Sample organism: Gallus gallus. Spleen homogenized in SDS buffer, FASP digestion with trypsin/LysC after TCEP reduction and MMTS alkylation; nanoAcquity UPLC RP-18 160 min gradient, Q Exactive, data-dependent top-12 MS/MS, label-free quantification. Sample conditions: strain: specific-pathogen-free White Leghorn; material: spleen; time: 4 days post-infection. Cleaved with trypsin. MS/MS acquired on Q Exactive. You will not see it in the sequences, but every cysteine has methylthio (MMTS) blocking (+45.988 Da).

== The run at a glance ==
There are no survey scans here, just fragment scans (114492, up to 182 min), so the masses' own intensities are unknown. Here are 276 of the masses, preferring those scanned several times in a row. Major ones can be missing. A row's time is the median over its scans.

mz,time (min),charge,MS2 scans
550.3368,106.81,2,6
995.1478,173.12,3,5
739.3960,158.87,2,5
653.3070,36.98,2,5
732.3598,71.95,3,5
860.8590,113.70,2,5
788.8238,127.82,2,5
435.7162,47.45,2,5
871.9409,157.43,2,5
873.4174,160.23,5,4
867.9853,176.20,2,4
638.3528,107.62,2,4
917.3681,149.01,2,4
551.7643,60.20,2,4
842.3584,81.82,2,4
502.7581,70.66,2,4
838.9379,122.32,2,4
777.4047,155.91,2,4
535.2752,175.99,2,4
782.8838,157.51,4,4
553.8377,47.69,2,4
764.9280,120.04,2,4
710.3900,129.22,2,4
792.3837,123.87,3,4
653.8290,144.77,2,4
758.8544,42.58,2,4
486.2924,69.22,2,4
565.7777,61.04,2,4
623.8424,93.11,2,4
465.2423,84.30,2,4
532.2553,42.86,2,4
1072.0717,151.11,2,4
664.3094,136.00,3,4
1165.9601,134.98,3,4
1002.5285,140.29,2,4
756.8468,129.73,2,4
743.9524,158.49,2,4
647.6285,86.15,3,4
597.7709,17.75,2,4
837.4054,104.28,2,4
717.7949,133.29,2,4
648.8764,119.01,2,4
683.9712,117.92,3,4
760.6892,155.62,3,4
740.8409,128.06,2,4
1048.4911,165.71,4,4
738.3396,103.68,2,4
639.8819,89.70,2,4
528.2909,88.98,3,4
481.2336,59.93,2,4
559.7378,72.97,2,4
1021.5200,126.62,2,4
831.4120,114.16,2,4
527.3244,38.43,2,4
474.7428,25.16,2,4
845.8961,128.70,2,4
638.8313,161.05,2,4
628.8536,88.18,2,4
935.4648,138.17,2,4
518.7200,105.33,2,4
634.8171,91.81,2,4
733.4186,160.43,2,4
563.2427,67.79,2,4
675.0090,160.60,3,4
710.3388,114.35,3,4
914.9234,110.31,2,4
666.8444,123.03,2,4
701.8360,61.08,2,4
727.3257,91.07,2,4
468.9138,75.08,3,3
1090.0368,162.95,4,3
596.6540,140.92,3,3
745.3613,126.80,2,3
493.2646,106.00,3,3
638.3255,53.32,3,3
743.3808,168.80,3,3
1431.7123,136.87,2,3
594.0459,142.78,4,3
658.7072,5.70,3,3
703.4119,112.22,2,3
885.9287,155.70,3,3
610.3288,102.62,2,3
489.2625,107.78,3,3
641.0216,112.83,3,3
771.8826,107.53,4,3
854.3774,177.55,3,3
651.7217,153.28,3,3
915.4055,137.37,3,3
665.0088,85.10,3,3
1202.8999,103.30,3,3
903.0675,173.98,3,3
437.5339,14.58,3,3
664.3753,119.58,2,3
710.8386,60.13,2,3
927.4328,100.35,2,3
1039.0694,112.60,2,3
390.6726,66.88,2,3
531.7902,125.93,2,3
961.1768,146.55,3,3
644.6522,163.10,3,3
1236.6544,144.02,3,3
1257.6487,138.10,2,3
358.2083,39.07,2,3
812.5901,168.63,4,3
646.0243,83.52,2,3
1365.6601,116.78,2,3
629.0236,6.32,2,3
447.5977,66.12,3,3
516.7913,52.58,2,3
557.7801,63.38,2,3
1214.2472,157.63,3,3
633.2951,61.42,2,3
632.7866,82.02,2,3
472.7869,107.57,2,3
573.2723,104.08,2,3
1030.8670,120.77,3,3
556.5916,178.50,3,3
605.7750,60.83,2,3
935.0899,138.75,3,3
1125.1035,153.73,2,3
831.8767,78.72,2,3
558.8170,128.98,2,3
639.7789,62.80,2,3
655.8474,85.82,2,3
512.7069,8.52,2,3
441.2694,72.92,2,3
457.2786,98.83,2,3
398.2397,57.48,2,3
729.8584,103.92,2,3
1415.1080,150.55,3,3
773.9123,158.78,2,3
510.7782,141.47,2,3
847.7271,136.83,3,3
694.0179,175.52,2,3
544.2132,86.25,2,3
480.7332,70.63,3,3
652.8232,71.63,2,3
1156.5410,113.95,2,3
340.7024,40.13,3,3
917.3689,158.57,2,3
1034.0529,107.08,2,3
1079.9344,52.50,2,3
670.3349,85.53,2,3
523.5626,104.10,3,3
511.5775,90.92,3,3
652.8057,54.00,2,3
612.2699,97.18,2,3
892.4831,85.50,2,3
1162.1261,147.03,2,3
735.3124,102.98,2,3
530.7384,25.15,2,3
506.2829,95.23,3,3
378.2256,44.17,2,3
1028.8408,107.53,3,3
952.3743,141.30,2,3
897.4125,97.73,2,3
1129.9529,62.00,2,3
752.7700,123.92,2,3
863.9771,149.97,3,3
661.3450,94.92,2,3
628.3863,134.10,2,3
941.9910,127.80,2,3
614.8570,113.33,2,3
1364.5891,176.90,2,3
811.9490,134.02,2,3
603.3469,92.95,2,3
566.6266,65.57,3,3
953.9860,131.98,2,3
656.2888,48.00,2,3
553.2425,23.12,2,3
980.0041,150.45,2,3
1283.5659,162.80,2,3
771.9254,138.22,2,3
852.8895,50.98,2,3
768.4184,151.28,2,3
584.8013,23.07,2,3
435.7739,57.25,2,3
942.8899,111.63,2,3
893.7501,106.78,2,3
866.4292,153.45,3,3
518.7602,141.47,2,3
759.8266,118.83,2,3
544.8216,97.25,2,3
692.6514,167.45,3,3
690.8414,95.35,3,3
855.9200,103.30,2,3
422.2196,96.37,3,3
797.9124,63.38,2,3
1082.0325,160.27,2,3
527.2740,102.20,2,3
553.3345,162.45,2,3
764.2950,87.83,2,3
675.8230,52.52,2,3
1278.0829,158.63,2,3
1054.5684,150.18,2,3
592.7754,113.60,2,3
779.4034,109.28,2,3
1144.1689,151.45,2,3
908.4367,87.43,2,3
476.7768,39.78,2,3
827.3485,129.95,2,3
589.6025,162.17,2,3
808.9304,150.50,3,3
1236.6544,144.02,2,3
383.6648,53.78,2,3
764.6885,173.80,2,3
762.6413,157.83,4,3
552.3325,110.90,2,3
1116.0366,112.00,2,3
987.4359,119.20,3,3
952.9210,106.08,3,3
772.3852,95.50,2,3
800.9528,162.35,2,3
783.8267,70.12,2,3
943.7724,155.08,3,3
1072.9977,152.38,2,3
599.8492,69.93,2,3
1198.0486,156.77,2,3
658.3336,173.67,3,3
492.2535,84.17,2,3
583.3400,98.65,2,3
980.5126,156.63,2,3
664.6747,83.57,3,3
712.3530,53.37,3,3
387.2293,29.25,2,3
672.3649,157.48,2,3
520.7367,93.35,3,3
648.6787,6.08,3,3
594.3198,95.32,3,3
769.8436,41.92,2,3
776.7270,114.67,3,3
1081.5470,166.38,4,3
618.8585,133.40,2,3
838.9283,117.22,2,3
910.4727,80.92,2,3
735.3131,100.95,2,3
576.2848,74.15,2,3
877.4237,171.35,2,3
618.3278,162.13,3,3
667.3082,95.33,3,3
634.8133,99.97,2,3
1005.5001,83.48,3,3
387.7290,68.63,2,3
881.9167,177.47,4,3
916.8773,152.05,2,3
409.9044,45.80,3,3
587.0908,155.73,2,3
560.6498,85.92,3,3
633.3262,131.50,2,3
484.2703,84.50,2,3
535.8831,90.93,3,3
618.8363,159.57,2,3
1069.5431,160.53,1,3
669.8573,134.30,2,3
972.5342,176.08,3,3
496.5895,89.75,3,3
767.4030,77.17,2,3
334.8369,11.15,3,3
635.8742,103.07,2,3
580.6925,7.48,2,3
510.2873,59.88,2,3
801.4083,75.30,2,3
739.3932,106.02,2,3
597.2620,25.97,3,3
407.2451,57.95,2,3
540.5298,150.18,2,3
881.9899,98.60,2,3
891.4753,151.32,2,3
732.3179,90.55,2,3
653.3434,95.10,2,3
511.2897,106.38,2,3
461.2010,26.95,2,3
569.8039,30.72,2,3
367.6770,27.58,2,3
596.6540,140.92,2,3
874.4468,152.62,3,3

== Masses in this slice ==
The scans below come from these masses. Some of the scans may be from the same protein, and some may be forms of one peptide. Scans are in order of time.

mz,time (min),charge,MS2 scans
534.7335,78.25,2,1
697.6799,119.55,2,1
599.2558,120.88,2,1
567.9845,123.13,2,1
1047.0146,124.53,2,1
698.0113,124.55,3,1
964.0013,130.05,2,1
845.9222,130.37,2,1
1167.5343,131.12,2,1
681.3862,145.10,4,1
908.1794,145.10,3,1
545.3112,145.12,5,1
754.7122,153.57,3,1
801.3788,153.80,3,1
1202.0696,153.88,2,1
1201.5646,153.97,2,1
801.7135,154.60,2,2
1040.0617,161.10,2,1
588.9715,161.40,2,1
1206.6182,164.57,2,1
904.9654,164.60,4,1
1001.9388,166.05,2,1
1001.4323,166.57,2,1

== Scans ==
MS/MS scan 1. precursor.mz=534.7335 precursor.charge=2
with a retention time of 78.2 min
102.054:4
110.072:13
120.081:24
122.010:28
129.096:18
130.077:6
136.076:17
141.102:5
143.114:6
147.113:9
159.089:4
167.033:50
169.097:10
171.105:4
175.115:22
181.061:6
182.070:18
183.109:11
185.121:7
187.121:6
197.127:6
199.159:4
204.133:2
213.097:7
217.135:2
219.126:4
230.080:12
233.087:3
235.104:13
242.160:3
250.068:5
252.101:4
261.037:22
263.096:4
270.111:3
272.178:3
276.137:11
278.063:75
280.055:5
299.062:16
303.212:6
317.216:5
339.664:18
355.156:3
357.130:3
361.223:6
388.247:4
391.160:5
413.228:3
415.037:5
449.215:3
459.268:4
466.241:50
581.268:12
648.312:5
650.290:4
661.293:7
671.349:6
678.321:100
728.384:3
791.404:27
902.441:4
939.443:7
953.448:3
Top hit: CQLPDGSFR (0.99)
From: Activating signal cointegrator 1 complex subunit 3 (SNRNP200, A0A8V0Z655)
Peak labels: imm. F at 120.081; a1 at 122.010; a2 at 250.068; b2-NH3 at 261.037; PDG internal at 270.111; b2 at 278.063; y6^2+ at 339.664; y4-NH3 at 449.215; y4 at 466.241; y5 at 581.268; y6-NH3 at 661.293; y6 at 678.321; y7 at 791.404; y8-NH3 at 902.441

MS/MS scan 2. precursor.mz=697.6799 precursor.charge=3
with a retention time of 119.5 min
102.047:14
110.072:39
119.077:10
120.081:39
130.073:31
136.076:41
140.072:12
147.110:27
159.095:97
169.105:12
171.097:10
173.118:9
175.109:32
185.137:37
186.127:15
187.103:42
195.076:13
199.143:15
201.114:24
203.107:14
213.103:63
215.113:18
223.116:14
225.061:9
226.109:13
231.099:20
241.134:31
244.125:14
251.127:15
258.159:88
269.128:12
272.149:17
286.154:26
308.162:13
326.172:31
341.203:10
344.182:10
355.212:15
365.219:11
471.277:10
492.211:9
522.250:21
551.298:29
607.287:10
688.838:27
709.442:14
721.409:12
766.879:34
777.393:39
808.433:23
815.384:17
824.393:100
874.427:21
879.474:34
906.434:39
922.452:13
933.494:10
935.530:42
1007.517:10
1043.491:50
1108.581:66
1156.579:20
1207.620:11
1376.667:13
Top hit: ETLVN[Deamidated]GVGYLHEGLTAMER isolated at M+1 (0.90)
From: Activating signal cointegrator 1 complex subunit 3 (SNRNP200, A0A8V0Z655)
Peak labels: imm. H at 110.072; imm. Y at 136.076; b2 at 231.099; y2-H2O at 286.154; b3-H2O at 326.172; b3 at 344.182; y9^2+ at 522.250; y5 at 607.287; y12^2+ at 688.838; y14^2+ at 766.879; y7 at 777.393; y15-H2O^2+ at 815.384; y15^2+ at 824.393; y8 at 906.434; y9 at 1043.491; y10 at 1156.579; y12 at 1376.667

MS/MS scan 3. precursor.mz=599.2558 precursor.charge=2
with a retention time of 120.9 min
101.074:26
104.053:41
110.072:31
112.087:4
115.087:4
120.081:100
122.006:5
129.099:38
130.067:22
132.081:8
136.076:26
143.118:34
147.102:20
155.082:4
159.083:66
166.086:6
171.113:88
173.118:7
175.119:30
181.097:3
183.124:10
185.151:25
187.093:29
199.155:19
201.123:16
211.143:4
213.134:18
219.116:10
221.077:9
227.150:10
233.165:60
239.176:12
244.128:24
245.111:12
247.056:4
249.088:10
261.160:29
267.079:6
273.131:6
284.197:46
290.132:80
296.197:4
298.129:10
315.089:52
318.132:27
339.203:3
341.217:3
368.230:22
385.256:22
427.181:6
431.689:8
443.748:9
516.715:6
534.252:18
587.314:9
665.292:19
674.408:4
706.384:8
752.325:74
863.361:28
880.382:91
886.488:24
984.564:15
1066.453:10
Top hit: MWQSMCPLR (0.99)
From: Activating signal cointegrator 1 complex subunit 3 (SNRNP200, A0A8V0Z655)
Peak labels: imm. M at 104.053; imm. R-NH3 at 112.087; y1 at 175.119; a2 at 290.132; y3-NH3 at 368.230; y3 at 385.256; y7-H2O^2+ at 431.689; y4 at 534.252; y5 at 665.292; y6 at 752.325; y7-NH3 at 863.361; y7 at 880.382; y8 at 1066.453

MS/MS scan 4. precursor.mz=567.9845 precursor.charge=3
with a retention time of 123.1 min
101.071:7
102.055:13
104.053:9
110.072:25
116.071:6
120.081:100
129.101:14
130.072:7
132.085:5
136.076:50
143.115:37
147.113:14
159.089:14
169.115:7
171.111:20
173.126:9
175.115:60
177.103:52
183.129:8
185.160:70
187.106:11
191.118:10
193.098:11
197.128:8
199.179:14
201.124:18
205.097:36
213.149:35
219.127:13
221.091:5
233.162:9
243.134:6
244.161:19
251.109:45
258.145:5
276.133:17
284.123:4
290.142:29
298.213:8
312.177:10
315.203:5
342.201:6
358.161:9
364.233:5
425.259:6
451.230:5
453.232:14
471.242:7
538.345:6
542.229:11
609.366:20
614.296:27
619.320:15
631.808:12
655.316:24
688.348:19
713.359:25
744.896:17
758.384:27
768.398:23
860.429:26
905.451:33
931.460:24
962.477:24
Top hit: LVILDEIHLLHDDR isolated at M+1 (0.99)
From: Activating signal cointegrator 1 complex subunit 3 (SNRNP200, A0A8V0Z655)
Peak labels: imm. E at 102.055; imm. H at 110.072; y2 at 290.142; y7^2+ at 453.232; y4 at 542.229; y10^2+ at 631.808; y5 at 655.316; y11^2+ at 688.348; y12^2+ at 744.896; y6 at 768.398; y7 at 905.451

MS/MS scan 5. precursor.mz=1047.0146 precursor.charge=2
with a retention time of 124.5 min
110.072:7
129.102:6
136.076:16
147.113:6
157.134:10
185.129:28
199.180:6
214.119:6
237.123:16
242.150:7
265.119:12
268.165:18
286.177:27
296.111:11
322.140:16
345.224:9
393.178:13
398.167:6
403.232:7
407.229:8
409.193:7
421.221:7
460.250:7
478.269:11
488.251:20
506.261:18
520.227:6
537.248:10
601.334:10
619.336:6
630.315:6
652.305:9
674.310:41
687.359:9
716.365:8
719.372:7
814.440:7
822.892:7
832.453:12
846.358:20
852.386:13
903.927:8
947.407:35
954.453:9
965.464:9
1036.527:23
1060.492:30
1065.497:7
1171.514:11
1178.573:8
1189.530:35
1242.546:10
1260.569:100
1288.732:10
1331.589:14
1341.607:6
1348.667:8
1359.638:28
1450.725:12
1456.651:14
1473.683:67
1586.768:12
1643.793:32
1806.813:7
Top hit: LATYGINVAELTGDHQLCK isolated at M+1 (0.99)
From: Activating signal cointegrator 1 complex subunit 3 (SNRNP200, A0A8V0Z655)
Peak labels: imm. H at 110.072; y1-H2O at 129.102; imm. Y at 136.076; y1 at 147.113; a2 at 157.134; b2 at 185.129; NV internal at 214.119; TY-CO internal at 237.123; QL internal at 242.150; TY internal at 265.119; b3-H2O at 268.165; b3 at 286.177; y2 at 296.111; TYG internal at 322.140; ATYG internal at 393.178; y3 at 409.193; a5 at 478.269; b5-H2O at 488.251; b5 at 506.261; y4-NH3 at 520.227; y4 at 537.248; b6-H2O at 601.334; y5 at 674.310; b7-NH3 at 716.365; b8-H2O at 814.440; b8 at 832.453; y7 at 846.358; y16^2+ at 903.927; y8 at 947.407; y17^2+ at 954.453; y9 at 1060.492; y10-H2O at 1171.514; y10 at 1189.530; y11 at 1260.569; y12 at 1359.638; y13-NH3 at 1456.651; y13 at 1473.683; y14 at 1586.768; y15 at 1643.793

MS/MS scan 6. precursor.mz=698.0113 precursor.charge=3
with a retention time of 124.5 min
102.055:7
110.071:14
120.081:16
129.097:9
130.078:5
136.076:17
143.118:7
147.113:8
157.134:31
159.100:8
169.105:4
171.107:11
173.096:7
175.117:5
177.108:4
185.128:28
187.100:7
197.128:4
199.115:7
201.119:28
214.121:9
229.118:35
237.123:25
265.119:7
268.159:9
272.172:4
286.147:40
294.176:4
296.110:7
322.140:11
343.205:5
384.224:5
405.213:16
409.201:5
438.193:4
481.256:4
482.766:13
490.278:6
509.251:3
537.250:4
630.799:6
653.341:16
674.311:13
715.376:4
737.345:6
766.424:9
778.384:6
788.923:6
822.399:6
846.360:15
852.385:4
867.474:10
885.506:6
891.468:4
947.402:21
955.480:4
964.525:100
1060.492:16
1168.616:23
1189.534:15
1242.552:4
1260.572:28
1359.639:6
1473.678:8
Top hit: LATYGINVAELTGDHQLCK (0.99)
From: Activating signal cointegrator 1 complex subunit 3 (SNRNP200, A0A8V0Z655)
Peak labels: imm. E at 102.055; imm. H at 110.071; imm. Y at 136.076; y1 at 147.113; a2 at 157.134; b2 at 185.128; y2 at 296.110; TYG internal at 322.140; GINV internal at 384.224; y4 at 537.250; y5 at 674.311; b7-H2O at 715.376; y13^2+ at 737.345; b15^2+ at 778.384; y15^2+ at 822.399; y7 at 846.360; y8 at 947.402; y9 at 1060.492; y10 at 1189.534; y11-H2O at 1242.552; y11 at 1260.572; y12 at 1359.639; y13 at 1473.678

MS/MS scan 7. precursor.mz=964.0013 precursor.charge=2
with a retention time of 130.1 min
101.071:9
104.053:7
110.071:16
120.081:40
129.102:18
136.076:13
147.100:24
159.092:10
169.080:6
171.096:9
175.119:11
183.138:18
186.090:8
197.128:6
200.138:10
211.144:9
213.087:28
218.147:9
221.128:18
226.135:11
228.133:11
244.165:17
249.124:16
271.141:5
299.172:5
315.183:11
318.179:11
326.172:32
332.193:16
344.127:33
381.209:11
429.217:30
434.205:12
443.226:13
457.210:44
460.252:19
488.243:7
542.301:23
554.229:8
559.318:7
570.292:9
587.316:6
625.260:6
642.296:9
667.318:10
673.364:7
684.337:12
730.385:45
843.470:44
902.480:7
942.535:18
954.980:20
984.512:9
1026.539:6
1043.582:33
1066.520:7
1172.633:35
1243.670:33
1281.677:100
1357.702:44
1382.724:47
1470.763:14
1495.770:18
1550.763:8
Top hit: LPDMLNAETVLGNVQNAK (0.99)
From: Activating signal cointegrator 1 complex subunit 3 (SNRNP200, A0A8V0Z655)
Peak labels: imm. Q at 101.071; imm. M at 104.053; y1-H2O at 129.102; y2-H2O at 200.138; b2 at 211.144; PD internal at 213.087; y2 at 218.147; LN internal at 228.133; GNV internal at 271.141; LNA internal at 299.172; b3 at 326.172; y3 at 332.193; PDM internal at 344.127; a4 at 429.217; y4-NH3 at 443.226; b4 at 457.210; y4 at 460.252; y5-NH3 at 542.301; y5 at 559.318; b5 at 570.292; b6-NH3 at 667.318; y6 at 673.364; b6 at 684.337; y7 at 730.385; y8 at 843.470; y9 at 942.535; y10 at 1043.582; b10-H2O at 1066.520; y11 at 1172.633; y12 at 1243.670; y13 at 1357.702

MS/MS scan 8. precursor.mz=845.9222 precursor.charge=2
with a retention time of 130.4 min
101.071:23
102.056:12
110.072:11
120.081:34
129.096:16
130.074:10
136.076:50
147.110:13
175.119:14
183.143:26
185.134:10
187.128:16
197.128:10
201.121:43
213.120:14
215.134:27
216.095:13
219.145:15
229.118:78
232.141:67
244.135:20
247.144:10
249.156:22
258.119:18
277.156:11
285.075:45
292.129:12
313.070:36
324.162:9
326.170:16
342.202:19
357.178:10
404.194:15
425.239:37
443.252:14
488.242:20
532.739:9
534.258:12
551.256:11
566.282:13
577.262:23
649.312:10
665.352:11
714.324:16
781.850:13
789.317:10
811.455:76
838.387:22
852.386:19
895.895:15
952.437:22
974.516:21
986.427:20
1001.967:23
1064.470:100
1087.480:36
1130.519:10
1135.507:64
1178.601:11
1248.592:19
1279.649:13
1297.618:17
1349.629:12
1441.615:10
Top hit: VELTIAPDFQWDEK (0.99)
From: Activating signal cointegrator 1 complex subunit 3 (SNRNP200, A0A8V0Z655)
Peak labels: imm. Q at 101.071; imm. E at 102.056; imm. F at 120.081; y1 at 147.110; a2 at 201.121; b2 at 229.118; b3 at 342.202; b4-H2O at 425.239; b4 at 443.252; y8^2+ at 532.739; y4 at 577.262; PDFQWD internal at 789.317; y6 at 852.386; y8 at 1064.470; y9 at 1135.507; y10 at 1248.592; y11 at 1349.629

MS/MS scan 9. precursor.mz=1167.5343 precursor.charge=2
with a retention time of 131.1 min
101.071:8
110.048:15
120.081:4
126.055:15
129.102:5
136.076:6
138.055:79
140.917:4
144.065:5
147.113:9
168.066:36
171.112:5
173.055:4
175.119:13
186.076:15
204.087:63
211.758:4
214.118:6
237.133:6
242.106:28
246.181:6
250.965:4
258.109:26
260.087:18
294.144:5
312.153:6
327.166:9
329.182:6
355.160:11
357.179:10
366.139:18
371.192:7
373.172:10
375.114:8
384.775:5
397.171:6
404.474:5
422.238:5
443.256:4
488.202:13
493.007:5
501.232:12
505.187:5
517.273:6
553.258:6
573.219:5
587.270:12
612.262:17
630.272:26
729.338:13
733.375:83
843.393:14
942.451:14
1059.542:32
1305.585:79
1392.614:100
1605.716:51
Top hit: DGSIQEVNVSPCPTQPCQLVK (0.99)
From: NPC intracellular cholesterol transporter 2 (NPC2, Q5ZJS7)
Peak labels: imm. Q at 101.071; y1-H2O at 129.102; y1 at 147.113; b2 at 173.055; VN internal at 214.118; y2 at 246.181; QE internal at 258.109; b3 at 260.087; PTQ internal at 327.166; SIQ internal at 329.182; b4-H2O at 355.160; QEV internal at 357.179; IQE internal at 371.192; b4 at 373.172; QPC internal at 375.114; PCQL internal at 488.202; b5 at 501.232; PCPTQ internal at 573.219; PCQLV internal at 587.270; b6-H2O at 612.262; b6 at 630.272; b7 at 729.338; y6 at 733.375; b8 at 843.393; b9 at 942.451; y9 at 1059.542; y11 at 1305.585; y12 at 1392.614; y14 at 1605.716

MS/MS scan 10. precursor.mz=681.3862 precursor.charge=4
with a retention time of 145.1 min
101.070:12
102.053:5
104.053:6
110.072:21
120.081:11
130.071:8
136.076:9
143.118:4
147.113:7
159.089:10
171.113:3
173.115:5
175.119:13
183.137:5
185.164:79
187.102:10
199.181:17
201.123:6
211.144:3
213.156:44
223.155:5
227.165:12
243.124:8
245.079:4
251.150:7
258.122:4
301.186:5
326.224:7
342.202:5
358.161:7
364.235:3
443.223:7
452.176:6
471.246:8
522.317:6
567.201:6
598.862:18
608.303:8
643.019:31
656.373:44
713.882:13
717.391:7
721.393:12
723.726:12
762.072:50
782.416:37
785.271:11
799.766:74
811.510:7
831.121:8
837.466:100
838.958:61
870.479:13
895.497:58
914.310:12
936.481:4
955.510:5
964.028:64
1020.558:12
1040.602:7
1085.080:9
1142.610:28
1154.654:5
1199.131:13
Top hit: LVILDEIHLLHDDRGPVLESLVAR (0.99)
From: Activating signal cointegrator 1 complex subunit 3 (SNRNP200, A0A8V0Z655)
Peak labels: imm. H at 110.072; VA-CO internal at 143.118; VA internal at 171.113; y3^2+ at 173.115; y1 at 175.119; a2 at 185.164; SL internal at 201.123; b2 at 213.156; IH-CO internal at 223.155; IH internal at 251.150; ILD internal at 342.202; LDE internal at 358.161; IHL internal at 364.235; ILDE internal at 471.246; y11^2+ at 598.862; y17^3+ at 643.019; y12^2+ at 656.373; y13^2+ at 713.882; y19^3+ at 723.726; y20^3+ at 762.072; y14^2+ at 782.416; y21^3+ at 799.766; y22^3+ at 837.466; y15^2+ at 838.958; b15^2+ at 870.479; y16^2+ at 895.497; y17-NH3^2+ at 955.510; y17^2+ at 964.028; y18^2+ at 1020.558; y10 at 1040.602; y19^2+ at 1085.080; y20^2+ at 1142.610; y21^2+ at 1199.131

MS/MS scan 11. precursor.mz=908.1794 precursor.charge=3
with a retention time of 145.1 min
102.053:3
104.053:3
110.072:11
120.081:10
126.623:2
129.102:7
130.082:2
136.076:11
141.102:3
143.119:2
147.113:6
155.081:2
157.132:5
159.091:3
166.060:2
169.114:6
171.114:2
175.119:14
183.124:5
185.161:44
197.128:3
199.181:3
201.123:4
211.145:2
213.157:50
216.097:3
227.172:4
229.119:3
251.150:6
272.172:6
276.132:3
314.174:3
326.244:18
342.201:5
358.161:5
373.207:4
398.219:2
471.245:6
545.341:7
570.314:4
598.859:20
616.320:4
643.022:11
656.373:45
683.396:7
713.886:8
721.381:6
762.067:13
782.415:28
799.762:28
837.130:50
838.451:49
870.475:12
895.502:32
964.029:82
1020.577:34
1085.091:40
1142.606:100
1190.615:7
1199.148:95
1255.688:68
Same neutral mass as scan 10, at another charge and at about the same time. Shared peaks include scan 10's y14^2+, y16^2+, y17^2+, y18^2+, y19^2+, y20^2+, y21^2+ and y21^3+.
Top hit: LVILDEIHLLHDDRGPVLESLVAR (0.99)
From: Activating signal cointegrator 1 complex subunit 3 (SNRNP200, A0A8V0Z655)
Peak labels: imm. H at 110.072; VA-CO internal at 143.119; GP internal at 155.081; VA internal at 171.114; y1 at 175.119; PV internal at 197.128; SL internal at 201.123; b2 at 213.157; LD internal at 229.119; IH internal at 251.150; b3 at 326.244; ILD internal at 342.201; LDE internal at 358.161; ILDE internal at 471.245; y5 at 545.341; y11^2+ at 598.859; y12^2+ at 656.373; b6 at 683.396; y13^2+ at 713.886; y14^2+ at 782.415; y21^3+ at 799.762; b15^2+ at 870.475; y16^2+ at 895.502; y17^2+ at 964.029; y18^2+ at 1020.577; y19^2+ at 1085.091; y20^2+ at 1142.606; y21^2+ at 1199.148; y22^2+ at 1255.688

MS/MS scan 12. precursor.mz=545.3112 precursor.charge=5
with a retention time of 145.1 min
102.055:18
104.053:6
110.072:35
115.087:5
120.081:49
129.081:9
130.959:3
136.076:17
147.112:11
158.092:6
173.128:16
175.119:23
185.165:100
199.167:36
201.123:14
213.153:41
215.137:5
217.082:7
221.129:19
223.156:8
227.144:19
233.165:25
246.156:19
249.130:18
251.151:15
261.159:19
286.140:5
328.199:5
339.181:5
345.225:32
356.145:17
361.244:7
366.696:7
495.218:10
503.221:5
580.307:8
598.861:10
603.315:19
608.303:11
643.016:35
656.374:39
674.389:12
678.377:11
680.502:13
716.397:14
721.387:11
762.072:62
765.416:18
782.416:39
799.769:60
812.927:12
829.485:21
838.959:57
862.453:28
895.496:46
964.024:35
The same neutral mass as scan 11, in a different charge state and at about the same time. Shared peaks include that scan's y1, y11^2+, y12^2+, y14^2+, y16^2+, y17^2+ and y21^3+.
Top hit: LVILDEIHLLHDDRGPVLESLVAR (0.99)
From: Activating signal cointegrator 1 complex subunit 3 (SNRNP200, A0A8V0Z655)
Peak labels: imm. E at 102.055; imm. H at 110.072; y1-NH3 at 158.092; SL-CO internal at 173.128; y1 at 175.119; a2 at 185.165; SL internal at 201.123; ES internal at 217.082; IH-CO internal at 223.156; y2 at 246.156; IH internal at 251.151; y3-NH3 at 328.199; y3 at 345.225; DEIH internal at 495.218; y11^2+ at 598.861; y17^3+ at 643.016; y12^2+ at 656.374; y6 at 674.389; y20^3+ at 762.072; y14^2+ at 782.416; y21^3+ at 799.769; y15^2+ at 838.959; y16^2+ at 895.496; y17^2+ at 964.024

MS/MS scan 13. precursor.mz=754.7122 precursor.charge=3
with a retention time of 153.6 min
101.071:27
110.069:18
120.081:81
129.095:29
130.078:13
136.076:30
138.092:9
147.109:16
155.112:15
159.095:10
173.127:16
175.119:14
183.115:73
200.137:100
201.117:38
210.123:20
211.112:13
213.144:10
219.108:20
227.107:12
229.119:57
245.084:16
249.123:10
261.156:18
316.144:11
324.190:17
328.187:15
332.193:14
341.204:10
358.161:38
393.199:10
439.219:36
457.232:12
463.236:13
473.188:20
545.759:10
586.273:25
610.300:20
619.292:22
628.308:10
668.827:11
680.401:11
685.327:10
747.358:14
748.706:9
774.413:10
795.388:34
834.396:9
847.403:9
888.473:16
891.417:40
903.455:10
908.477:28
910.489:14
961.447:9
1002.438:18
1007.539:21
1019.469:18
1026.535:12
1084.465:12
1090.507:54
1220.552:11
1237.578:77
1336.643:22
Top hit: QVLDLEDLVFAQGSHFMANK (0.99)
From: Activating signal cointegrator 1 complex subunit 3 (SNRNP200, A0A8V0Z655)
Peak labels: a1 at 101.071; imm. H at 110.069; imm. F at 120.081; a2 at 200.137; b2-H2O at 210.123; LD internal at 229.119; y2 at 261.156; b3-NH3 at 324.190; VLD internal at 328.187; y3 at 332.193; DLE internal at 358.161; b4-NH3 at 439.219; EDLV internal at 457.232; y4 at 463.236; DLED internal at 473.188; y10^2+ at 545.759; y5 at 610.300; y11^2+ at 619.292; y12^2+ at 668.827; y6 at 747.358; precursor-H2O^3+ at 748.706; b7-H2O at 795.388; y7 at 834.396; y15^2+ at 847.403; y8 at 891.417; b8-H2O at 908.477; y17^2+ at 961.447; y9-NH3 at 1002.438; b9-H2O at 1007.539; y9 at 1019.469; y10 at 1090.507; y11-NH3 at 1220.552; y11 at 1237.578; y12 at 1336.643

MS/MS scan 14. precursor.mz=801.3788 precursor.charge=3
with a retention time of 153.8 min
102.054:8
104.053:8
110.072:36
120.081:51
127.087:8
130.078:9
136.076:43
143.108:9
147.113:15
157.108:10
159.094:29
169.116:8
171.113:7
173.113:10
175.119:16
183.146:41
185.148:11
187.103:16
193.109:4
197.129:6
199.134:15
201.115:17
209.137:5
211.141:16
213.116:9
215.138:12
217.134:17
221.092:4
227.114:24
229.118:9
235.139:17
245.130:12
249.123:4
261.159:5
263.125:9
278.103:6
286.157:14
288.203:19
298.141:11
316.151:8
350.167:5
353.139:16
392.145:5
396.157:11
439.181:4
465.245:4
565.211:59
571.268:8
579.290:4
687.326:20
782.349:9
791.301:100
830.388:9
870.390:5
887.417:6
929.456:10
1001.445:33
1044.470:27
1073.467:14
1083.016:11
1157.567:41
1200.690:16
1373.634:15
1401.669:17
Top hit: VYGEMLHVDIPFPIPEPDGCK (0.90)
From: NPC intracellular cholesterol transporter 2 (NPC2, Q5ZJS7)
Peak labels: imm. E at 102.054; imm. M at 104.053; imm. H at 110.072; imm. F at 120.081; imm. Y at 136.076; y1 at 147.113; YG internal at 221.092; DI internal at 229.118; b2-H2O at 245.130; y7^2+ at 396.157; PEPD internal at 439.181; LHVD internal at 465.245; y5 at 565.211; b10^2+ at 579.290; y7 at 791.301; b7 at 830.388; b8 at 929.456; y9 at 1001.445; b10 at 1157.567

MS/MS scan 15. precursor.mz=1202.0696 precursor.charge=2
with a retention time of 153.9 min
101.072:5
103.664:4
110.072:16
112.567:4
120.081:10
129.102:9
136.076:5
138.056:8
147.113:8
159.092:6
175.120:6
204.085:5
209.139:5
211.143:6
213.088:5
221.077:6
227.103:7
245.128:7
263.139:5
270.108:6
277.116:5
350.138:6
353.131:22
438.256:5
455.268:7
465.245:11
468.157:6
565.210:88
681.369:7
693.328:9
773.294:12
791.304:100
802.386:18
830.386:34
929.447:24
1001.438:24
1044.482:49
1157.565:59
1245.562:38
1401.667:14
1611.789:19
Top hit: VYGEMLHVDIPFPIPEPDGCK isolated at M+1 (0.99)
From: NPC intracellular cholesterol transporter 2 (NPC2, Q5ZJS7)
Peak labels: imm. H at 110.072; imm. F at 120.081; y1-H2O at 129.102; imm. Y at 136.076; y1 at 147.113; IP internal at 211.143; PD internal at 213.088; PE internal at 227.103; b2-H2O at 245.128; b2 at 263.139; PDG internal at 270.108; y3 at 353.131; IPFP internal at 455.268; LHVD internal at 465.245; y4 at 468.157; y5 at 565.210; b6 at 693.328; y7-H2O at 773.294; y7 at 791.304; a7 at 802.386; b7 at 830.386; b8 at 929.447; y9 at 1001.438; b9 at 1044.482; b10 at 1157.565; y11 at 1245.562

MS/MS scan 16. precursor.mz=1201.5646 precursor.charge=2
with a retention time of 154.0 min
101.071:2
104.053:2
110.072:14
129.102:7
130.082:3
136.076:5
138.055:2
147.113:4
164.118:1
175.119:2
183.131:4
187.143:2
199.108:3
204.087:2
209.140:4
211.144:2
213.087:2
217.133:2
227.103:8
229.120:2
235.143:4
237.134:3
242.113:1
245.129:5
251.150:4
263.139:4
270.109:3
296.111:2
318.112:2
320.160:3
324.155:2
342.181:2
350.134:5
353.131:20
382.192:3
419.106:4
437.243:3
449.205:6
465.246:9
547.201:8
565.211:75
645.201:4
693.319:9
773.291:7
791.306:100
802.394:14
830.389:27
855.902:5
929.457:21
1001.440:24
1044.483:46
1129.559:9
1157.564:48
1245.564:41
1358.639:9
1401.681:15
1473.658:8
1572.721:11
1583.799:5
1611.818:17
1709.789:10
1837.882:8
The same neutral mass as scan 14, in a different charge state and at about the same time. Shared peaks include that scan's b7, b8, b10, y1, y5, y7 and y9.
Top hit: VYGEMLHVDIPFPIPEPDGCK (0.99)
From: NPC intracellular cholesterol transporter 2 (NPC2, Q5ZJS7)
Peak labels: imm. M at 104.053; imm. H at 110.072; y1-H2O at 129.102; imm. Y at 136.076; y1 at 147.113; PE-CO internal at 199.108; HV-CO internal at 209.140; IP internal at 211.144; PD internal at 213.087; PE internal at 227.103; DI internal at 229.120; a2 at 235.143; HV internal at 237.134; b2-H2O at 245.129; LH internal at 251.150; b2 at 263.139; PDG internal at 270.109; y2 at 296.111; GEM internal at 318.112; b3 at 320.160; PEP internal at 324.155; PFP internal at 342.181; YGE internal at 350.134; y3 at 353.131; MLH internal at 382.192; PDGC internal at 419.106; b4 at 449.205; LHVD internal at 465.246; y5-H2O at 547.201; y5 at 565.211; PEPDGC internal at 645.201; b6 at 693.319; y7-H2O at 773.291; y7 at 791.306; a7 at 802.394; b7 at 830.389; b8 at 929.457; y9 at 1001.440; b9 at 1044.483; b10 at 1157.564; y11 at 1245.564; y12 at 1358.639; b12 at 1401.681; y13 at 1473.658; y14 at 1572.721; b14 at 1611.818; y15 at 1709.789

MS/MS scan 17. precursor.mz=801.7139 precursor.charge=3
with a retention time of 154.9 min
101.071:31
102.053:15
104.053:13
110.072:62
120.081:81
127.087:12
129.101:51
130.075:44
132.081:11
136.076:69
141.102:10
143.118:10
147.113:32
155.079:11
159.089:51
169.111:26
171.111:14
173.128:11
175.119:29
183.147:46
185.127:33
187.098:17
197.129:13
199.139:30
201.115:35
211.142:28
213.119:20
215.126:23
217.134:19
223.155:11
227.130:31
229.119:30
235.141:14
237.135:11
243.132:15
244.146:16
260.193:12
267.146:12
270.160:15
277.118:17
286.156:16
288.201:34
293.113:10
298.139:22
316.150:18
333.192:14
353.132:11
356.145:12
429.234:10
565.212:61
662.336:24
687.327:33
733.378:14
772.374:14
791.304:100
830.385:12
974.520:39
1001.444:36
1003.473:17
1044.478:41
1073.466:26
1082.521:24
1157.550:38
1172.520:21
Top hit: VYGEMLHVDIPFPIPEPDGCK isolated at M+1 (0.90)
From: NPC intracellular cholesterol transporter 2 (NPC2, Q5ZJS7)
Peak labels: imm. M at 104.053; imm. H at 110.072; imm. F at 120.081; y1-H2O at 129.101; imm. Y at 136.076; y1 at 147.113; a2 at 235.141; y3 at 353.132; y5 at 565.212; y7 at 791.304; b7 at 830.385; y9 at 1001.444; b9 at 1044.478; b10 at 1157.550

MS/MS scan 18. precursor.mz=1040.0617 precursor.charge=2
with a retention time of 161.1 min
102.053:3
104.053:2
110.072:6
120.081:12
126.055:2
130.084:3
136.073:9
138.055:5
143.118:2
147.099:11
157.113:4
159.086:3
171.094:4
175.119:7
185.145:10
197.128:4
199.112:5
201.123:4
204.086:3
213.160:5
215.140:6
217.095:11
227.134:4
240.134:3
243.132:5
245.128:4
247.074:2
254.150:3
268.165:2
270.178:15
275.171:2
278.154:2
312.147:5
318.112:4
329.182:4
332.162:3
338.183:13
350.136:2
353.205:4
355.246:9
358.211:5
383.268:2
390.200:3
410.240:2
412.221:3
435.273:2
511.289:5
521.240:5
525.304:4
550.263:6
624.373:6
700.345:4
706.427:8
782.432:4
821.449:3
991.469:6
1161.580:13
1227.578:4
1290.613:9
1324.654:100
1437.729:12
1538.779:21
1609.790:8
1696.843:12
Top hit: LVGLSATLPNYEDVATFLR (0.99)
From: Activating signal cointegrator 1 complex subunit 3 (SNRNP200, A0A8V0Z655)
Peak labels: imm. E at 102.053; imm. F at 120.081; imm. Y at 136.073; y1 at 175.119; TL-H2O internal at 197.128; LS internal at 201.123; b2 at 213.160; TL internal at 215.140; b3 at 270.178; GLSA internal at 329.182; b4 at 383.268; y3 at 435.273; b7-H2O at 624.373; y6 at 706.427; y7 at 821.449; y10 at 1227.578; y11 at 1324.654; y12 at 1437.729; y13 at 1538.779; y14 at 1609.790; y15 at 1696.843
Apparently also in the isolation window: ELSEESLEGLEEIVMDGAK [z=2] - b2 at 243.132; y3 at 275.171; y4 at 390.200; y5 at 521.240; y9 at 991.469; y11 at 1161.580; y12 at 1290.613

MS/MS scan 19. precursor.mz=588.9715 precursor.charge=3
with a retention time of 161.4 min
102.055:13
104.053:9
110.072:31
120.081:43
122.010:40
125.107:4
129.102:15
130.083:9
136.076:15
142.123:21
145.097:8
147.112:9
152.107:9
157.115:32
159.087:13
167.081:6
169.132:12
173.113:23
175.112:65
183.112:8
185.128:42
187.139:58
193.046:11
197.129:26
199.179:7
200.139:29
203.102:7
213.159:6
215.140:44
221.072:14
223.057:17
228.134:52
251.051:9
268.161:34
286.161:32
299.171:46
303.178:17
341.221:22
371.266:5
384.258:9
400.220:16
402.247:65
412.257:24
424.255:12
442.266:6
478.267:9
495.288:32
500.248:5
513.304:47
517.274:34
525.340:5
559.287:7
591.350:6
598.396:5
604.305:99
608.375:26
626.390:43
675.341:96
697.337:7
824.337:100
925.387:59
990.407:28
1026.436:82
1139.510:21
Top hit: LTAINILTTCASDVQR (0.98)
From: Activating signal cointegrator 1 complex subunit 3 (SNRNP200, A0A8V0Z655)
Peak labels: AI internal at 185.128; b2-H2O at 197.129; IN-CO internal at 200.139; TT internal at 203.102; b2 at 215.140; TC-CO internal at 223.057; IN internal at 228.134; TC internal at 251.051; AIN internal at 299.171; y2 at 303.178; INI internal at 341.221; TAIN internal at 400.220; y3 at 402.247; AINI internal at 412.257; NILT internal at 442.266; b5-H2O at 495.288; y4-NH3 at 500.248; b5 at 513.304; y4 at 517.274; a6 at 598.396; y5 at 604.305; b6-H2O at 608.375; b6 at 626.390; y6 at 675.341; y7 at 824.337; y8 at 925.387; y9 at 1026.436; y10 at 1139.510

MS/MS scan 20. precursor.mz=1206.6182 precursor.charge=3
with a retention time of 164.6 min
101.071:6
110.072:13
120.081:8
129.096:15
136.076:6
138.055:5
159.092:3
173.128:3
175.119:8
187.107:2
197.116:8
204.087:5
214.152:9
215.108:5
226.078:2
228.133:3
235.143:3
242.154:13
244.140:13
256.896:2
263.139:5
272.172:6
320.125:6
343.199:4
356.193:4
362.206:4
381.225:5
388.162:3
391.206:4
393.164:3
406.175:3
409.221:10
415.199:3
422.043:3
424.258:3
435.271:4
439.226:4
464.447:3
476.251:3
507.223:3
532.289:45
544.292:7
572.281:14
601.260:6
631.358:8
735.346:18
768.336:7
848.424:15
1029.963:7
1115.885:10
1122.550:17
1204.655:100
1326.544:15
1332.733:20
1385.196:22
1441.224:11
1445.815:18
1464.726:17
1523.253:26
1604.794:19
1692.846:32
Top hit: IASHYYITNETMQTYNQLLKPTLSEIELFR isolated at M+1 (0.90)
From: Activating signal cointegrator 1 complex subunit 3 (SNRNP200, A0A8V0Z655)
Peak labels: imm. Q at 101.071; imm. H at 110.072; imm. F at 120.081; imm. Y at 136.076; y1 at 175.119; NQL internal at 356.193; a4 at 381.225; SHY internal at 388.162; b4-H2O at 391.206; b4 at 409.221; y3 at 435.271; b5 at 572.281; b6 at 735.346; b13-NH3^2+ at 768.336; b7 at 848.424; b17^2+ at 1029.963; y10 at 1204.655; y11 at 1332.733; y23^2+ at 1385.196; y12 at 1445.815; y26^2+ at 1604.794

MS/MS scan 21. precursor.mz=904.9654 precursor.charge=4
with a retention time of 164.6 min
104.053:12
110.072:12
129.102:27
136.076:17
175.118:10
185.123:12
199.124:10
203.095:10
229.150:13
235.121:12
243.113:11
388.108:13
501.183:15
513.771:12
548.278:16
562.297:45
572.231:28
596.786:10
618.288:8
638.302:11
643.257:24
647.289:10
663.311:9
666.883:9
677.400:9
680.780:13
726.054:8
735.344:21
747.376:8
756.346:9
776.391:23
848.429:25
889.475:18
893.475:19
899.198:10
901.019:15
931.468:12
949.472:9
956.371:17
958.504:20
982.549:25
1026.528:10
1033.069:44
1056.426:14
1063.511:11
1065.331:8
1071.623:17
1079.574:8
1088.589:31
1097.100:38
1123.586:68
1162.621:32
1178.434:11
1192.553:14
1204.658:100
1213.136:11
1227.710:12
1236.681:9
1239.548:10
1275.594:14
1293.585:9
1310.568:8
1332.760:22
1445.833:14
Top hit: IASHYYITNETMQTYNQLLKPTLSEIELFR (0.99)
From: Activating signal cointegrator 1 complex subunit 3 (SNRNP200, A0A8V0Z655)
Peak labels: imm. M at 104.053; imm. H at 110.072; imm. Y at 136.076; y1 at 175.118; b10^2+ at 596.786; b11-H2O^2+ at 638.302; y11^2+ at 666.883; y5 at 677.400; b6 at 735.344; b7 at 848.429; y7 at 893.475; y15^2+ at 901.019; b8-H2O at 931.468; b8 at 949.472; y16^2+ at 982.549; y17^2+ at 1033.069; b9 at 1063.511; y18-NH3^2+ at 1088.589; y18^2+ at 1097.100; y19^2+ at 1162.621; b10 at 1192.553; y10 at 1204.658; y20^2+ at 1213.136; b11-H2O at 1275.594; y11 at 1332.760; y12 at 1445.833
Apparently also in the isolation window: TTCDAHQLCIISVLPHILDTGASGR [z=3] - y6 at 548.278; y8 at 776.391; y9 at 889.475; y10 at 1026.528; y11 at 1123.586

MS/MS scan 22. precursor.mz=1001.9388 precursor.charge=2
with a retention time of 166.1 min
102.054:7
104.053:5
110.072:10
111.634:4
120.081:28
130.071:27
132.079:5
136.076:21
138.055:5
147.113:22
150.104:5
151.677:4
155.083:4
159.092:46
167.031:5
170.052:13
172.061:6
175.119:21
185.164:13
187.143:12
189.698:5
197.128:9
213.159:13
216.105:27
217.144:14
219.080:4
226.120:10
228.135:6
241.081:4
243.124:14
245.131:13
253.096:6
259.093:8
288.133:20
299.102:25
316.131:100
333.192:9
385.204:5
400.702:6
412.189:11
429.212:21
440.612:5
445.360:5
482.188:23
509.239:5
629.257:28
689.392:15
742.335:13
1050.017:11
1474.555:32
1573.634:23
Top hit: WELVDDQDQMLFCWK isolated at M+1 (0.90)
From: NPC intracellular cholesterol transporter 2 (NPC2, Q5ZJS7)
Peak labels: imm. E at 102.054; imm. M at 104.053; imm. F at 120.081; y1 at 147.113; imm. W at 159.092; LV-CO internal at 185.164; LV internal at 213.159; ML internal at 245.131; a2 at 288.133; b2 at 316.131; y2 at 333.192; b3 at 429.212; y3 at 482.188; y4 at 629.257; y5 at 742.335; y11 at 1474.555; y12 at 1573.634

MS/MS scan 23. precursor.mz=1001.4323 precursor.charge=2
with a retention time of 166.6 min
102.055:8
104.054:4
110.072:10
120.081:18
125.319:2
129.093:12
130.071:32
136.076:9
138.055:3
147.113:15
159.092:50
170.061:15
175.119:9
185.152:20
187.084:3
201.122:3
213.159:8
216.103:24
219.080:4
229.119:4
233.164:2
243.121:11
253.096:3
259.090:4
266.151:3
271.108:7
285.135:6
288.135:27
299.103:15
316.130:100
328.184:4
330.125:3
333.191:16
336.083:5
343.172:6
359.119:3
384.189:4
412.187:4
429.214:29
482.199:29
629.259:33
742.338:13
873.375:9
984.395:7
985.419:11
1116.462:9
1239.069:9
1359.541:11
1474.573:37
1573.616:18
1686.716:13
Top hit: WELVDDQDQMLFCWK (0.99)
From: NPC intracellular cholesterol transporter 2 (NPC2, Q5ZJS7)
Peak labels: imm. E at 102.055; imm. M at 104.054; imm. F at 120.081; y1 at 147.113; imm. W at 159.092; LV internal at 213.159; a2 at 288.135; b2 at 316.130; LVD internal at 328.184; VDD internal at 330.125; y2 at 333.191; CW internal at 336.083; DDQ internal at 359.119; b3 at 429.214; y4 at 629.259; y5 at 742.338; y6 at 873.375; b8-NH3 at 984.395; y8 at 1116.462; y10 at 1359.541; y11 at 1474.573; y13 at 1686.716

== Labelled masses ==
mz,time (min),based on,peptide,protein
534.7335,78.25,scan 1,CQLPDGSFR,SNRNP200
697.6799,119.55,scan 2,ETLVN[Deamidated]GVGYLHEGLTAMER isolated at M+1,SNRNP200
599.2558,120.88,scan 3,MWQSMCPLR,SNRNP200
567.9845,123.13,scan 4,LVILDEIHLLHDDR isolated at M+1,SNRNP200
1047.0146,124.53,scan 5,LATYGINVAELTGDHQLCK isolated at M+1,SNRNP200
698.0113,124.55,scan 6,LATYGINVAELTGDHQLCK,SNRNP200
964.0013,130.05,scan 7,LPDMLNAETVLGNVQNAK,SNRNP200
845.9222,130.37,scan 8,VELTIAPDFQWDEK,SNRNP200
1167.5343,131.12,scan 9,DGSIQEVNVSPCPTQPCQLVK,NPC2
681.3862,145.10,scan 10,LVILDEIHLLHDDRGPVLESLVAR,SNRNP200
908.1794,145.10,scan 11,LVILDEIHLLHDDRGPVLESLVAR,SNRNP200
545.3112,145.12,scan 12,LVILDEIHLLHDDRGPVLESLVAR,SNRNP200
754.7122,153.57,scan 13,QVLDLEDLVFAQGSHFMANK,SNRNP200
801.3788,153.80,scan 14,VYGEMLHVDIPFPIPEPDGCK,NPC2
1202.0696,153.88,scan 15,VYGEMLHVDIPFPIPEPDGCK isolated at M+1,NPC2
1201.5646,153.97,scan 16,VYGEMLHVDIPFPIPEPDGCK,NPC2
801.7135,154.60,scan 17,VYGEMLHVDIPFPIPEPDGCK isolated at M+1,NPC2
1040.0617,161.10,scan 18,LVGLSATLPNYEDVATFLR,SNRNP200
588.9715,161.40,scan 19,LTAINILTTCASDVQR,SNRNP200
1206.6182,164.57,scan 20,IASHYYITNETMQTYNQLLKPTLSEIELFR isolated at M+1,SNRNP200
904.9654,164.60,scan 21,IASHYYITNETMQTYNQLLKPTLSEIELFR,SNRNP200
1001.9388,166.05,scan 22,WELVDDQDQMLFCWK isolated at M+1,NPC2
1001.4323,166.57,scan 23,WELVDDQDQMLFCWK,NPC2

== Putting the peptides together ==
- Scans 1, 2, 3, 4, 5, 6, 7, 8, 10, 11, 12, 13, 18, 19, 20 and 21: 12 peptides of Activating signal cointegrator 1 complex subunit 3 (SNRNP200, A0A8V0Z655). These scans cover residues 407-426, 428-436, 559-577, 611-634, 648-666, 897-914, 987-1016, 1122-1130, 1200-1213, 1571-1586 and 1611-1629 of its 2109 residues.
- Scans 9, 14, 15, 16, 17, 22 and 23: 3 peptides of NPC intracellular cholesterol transporter 2 (NPC2, Q5ZJS7). These scans cover residues 30-50, 73-93 and 127-141 of its 148 residues.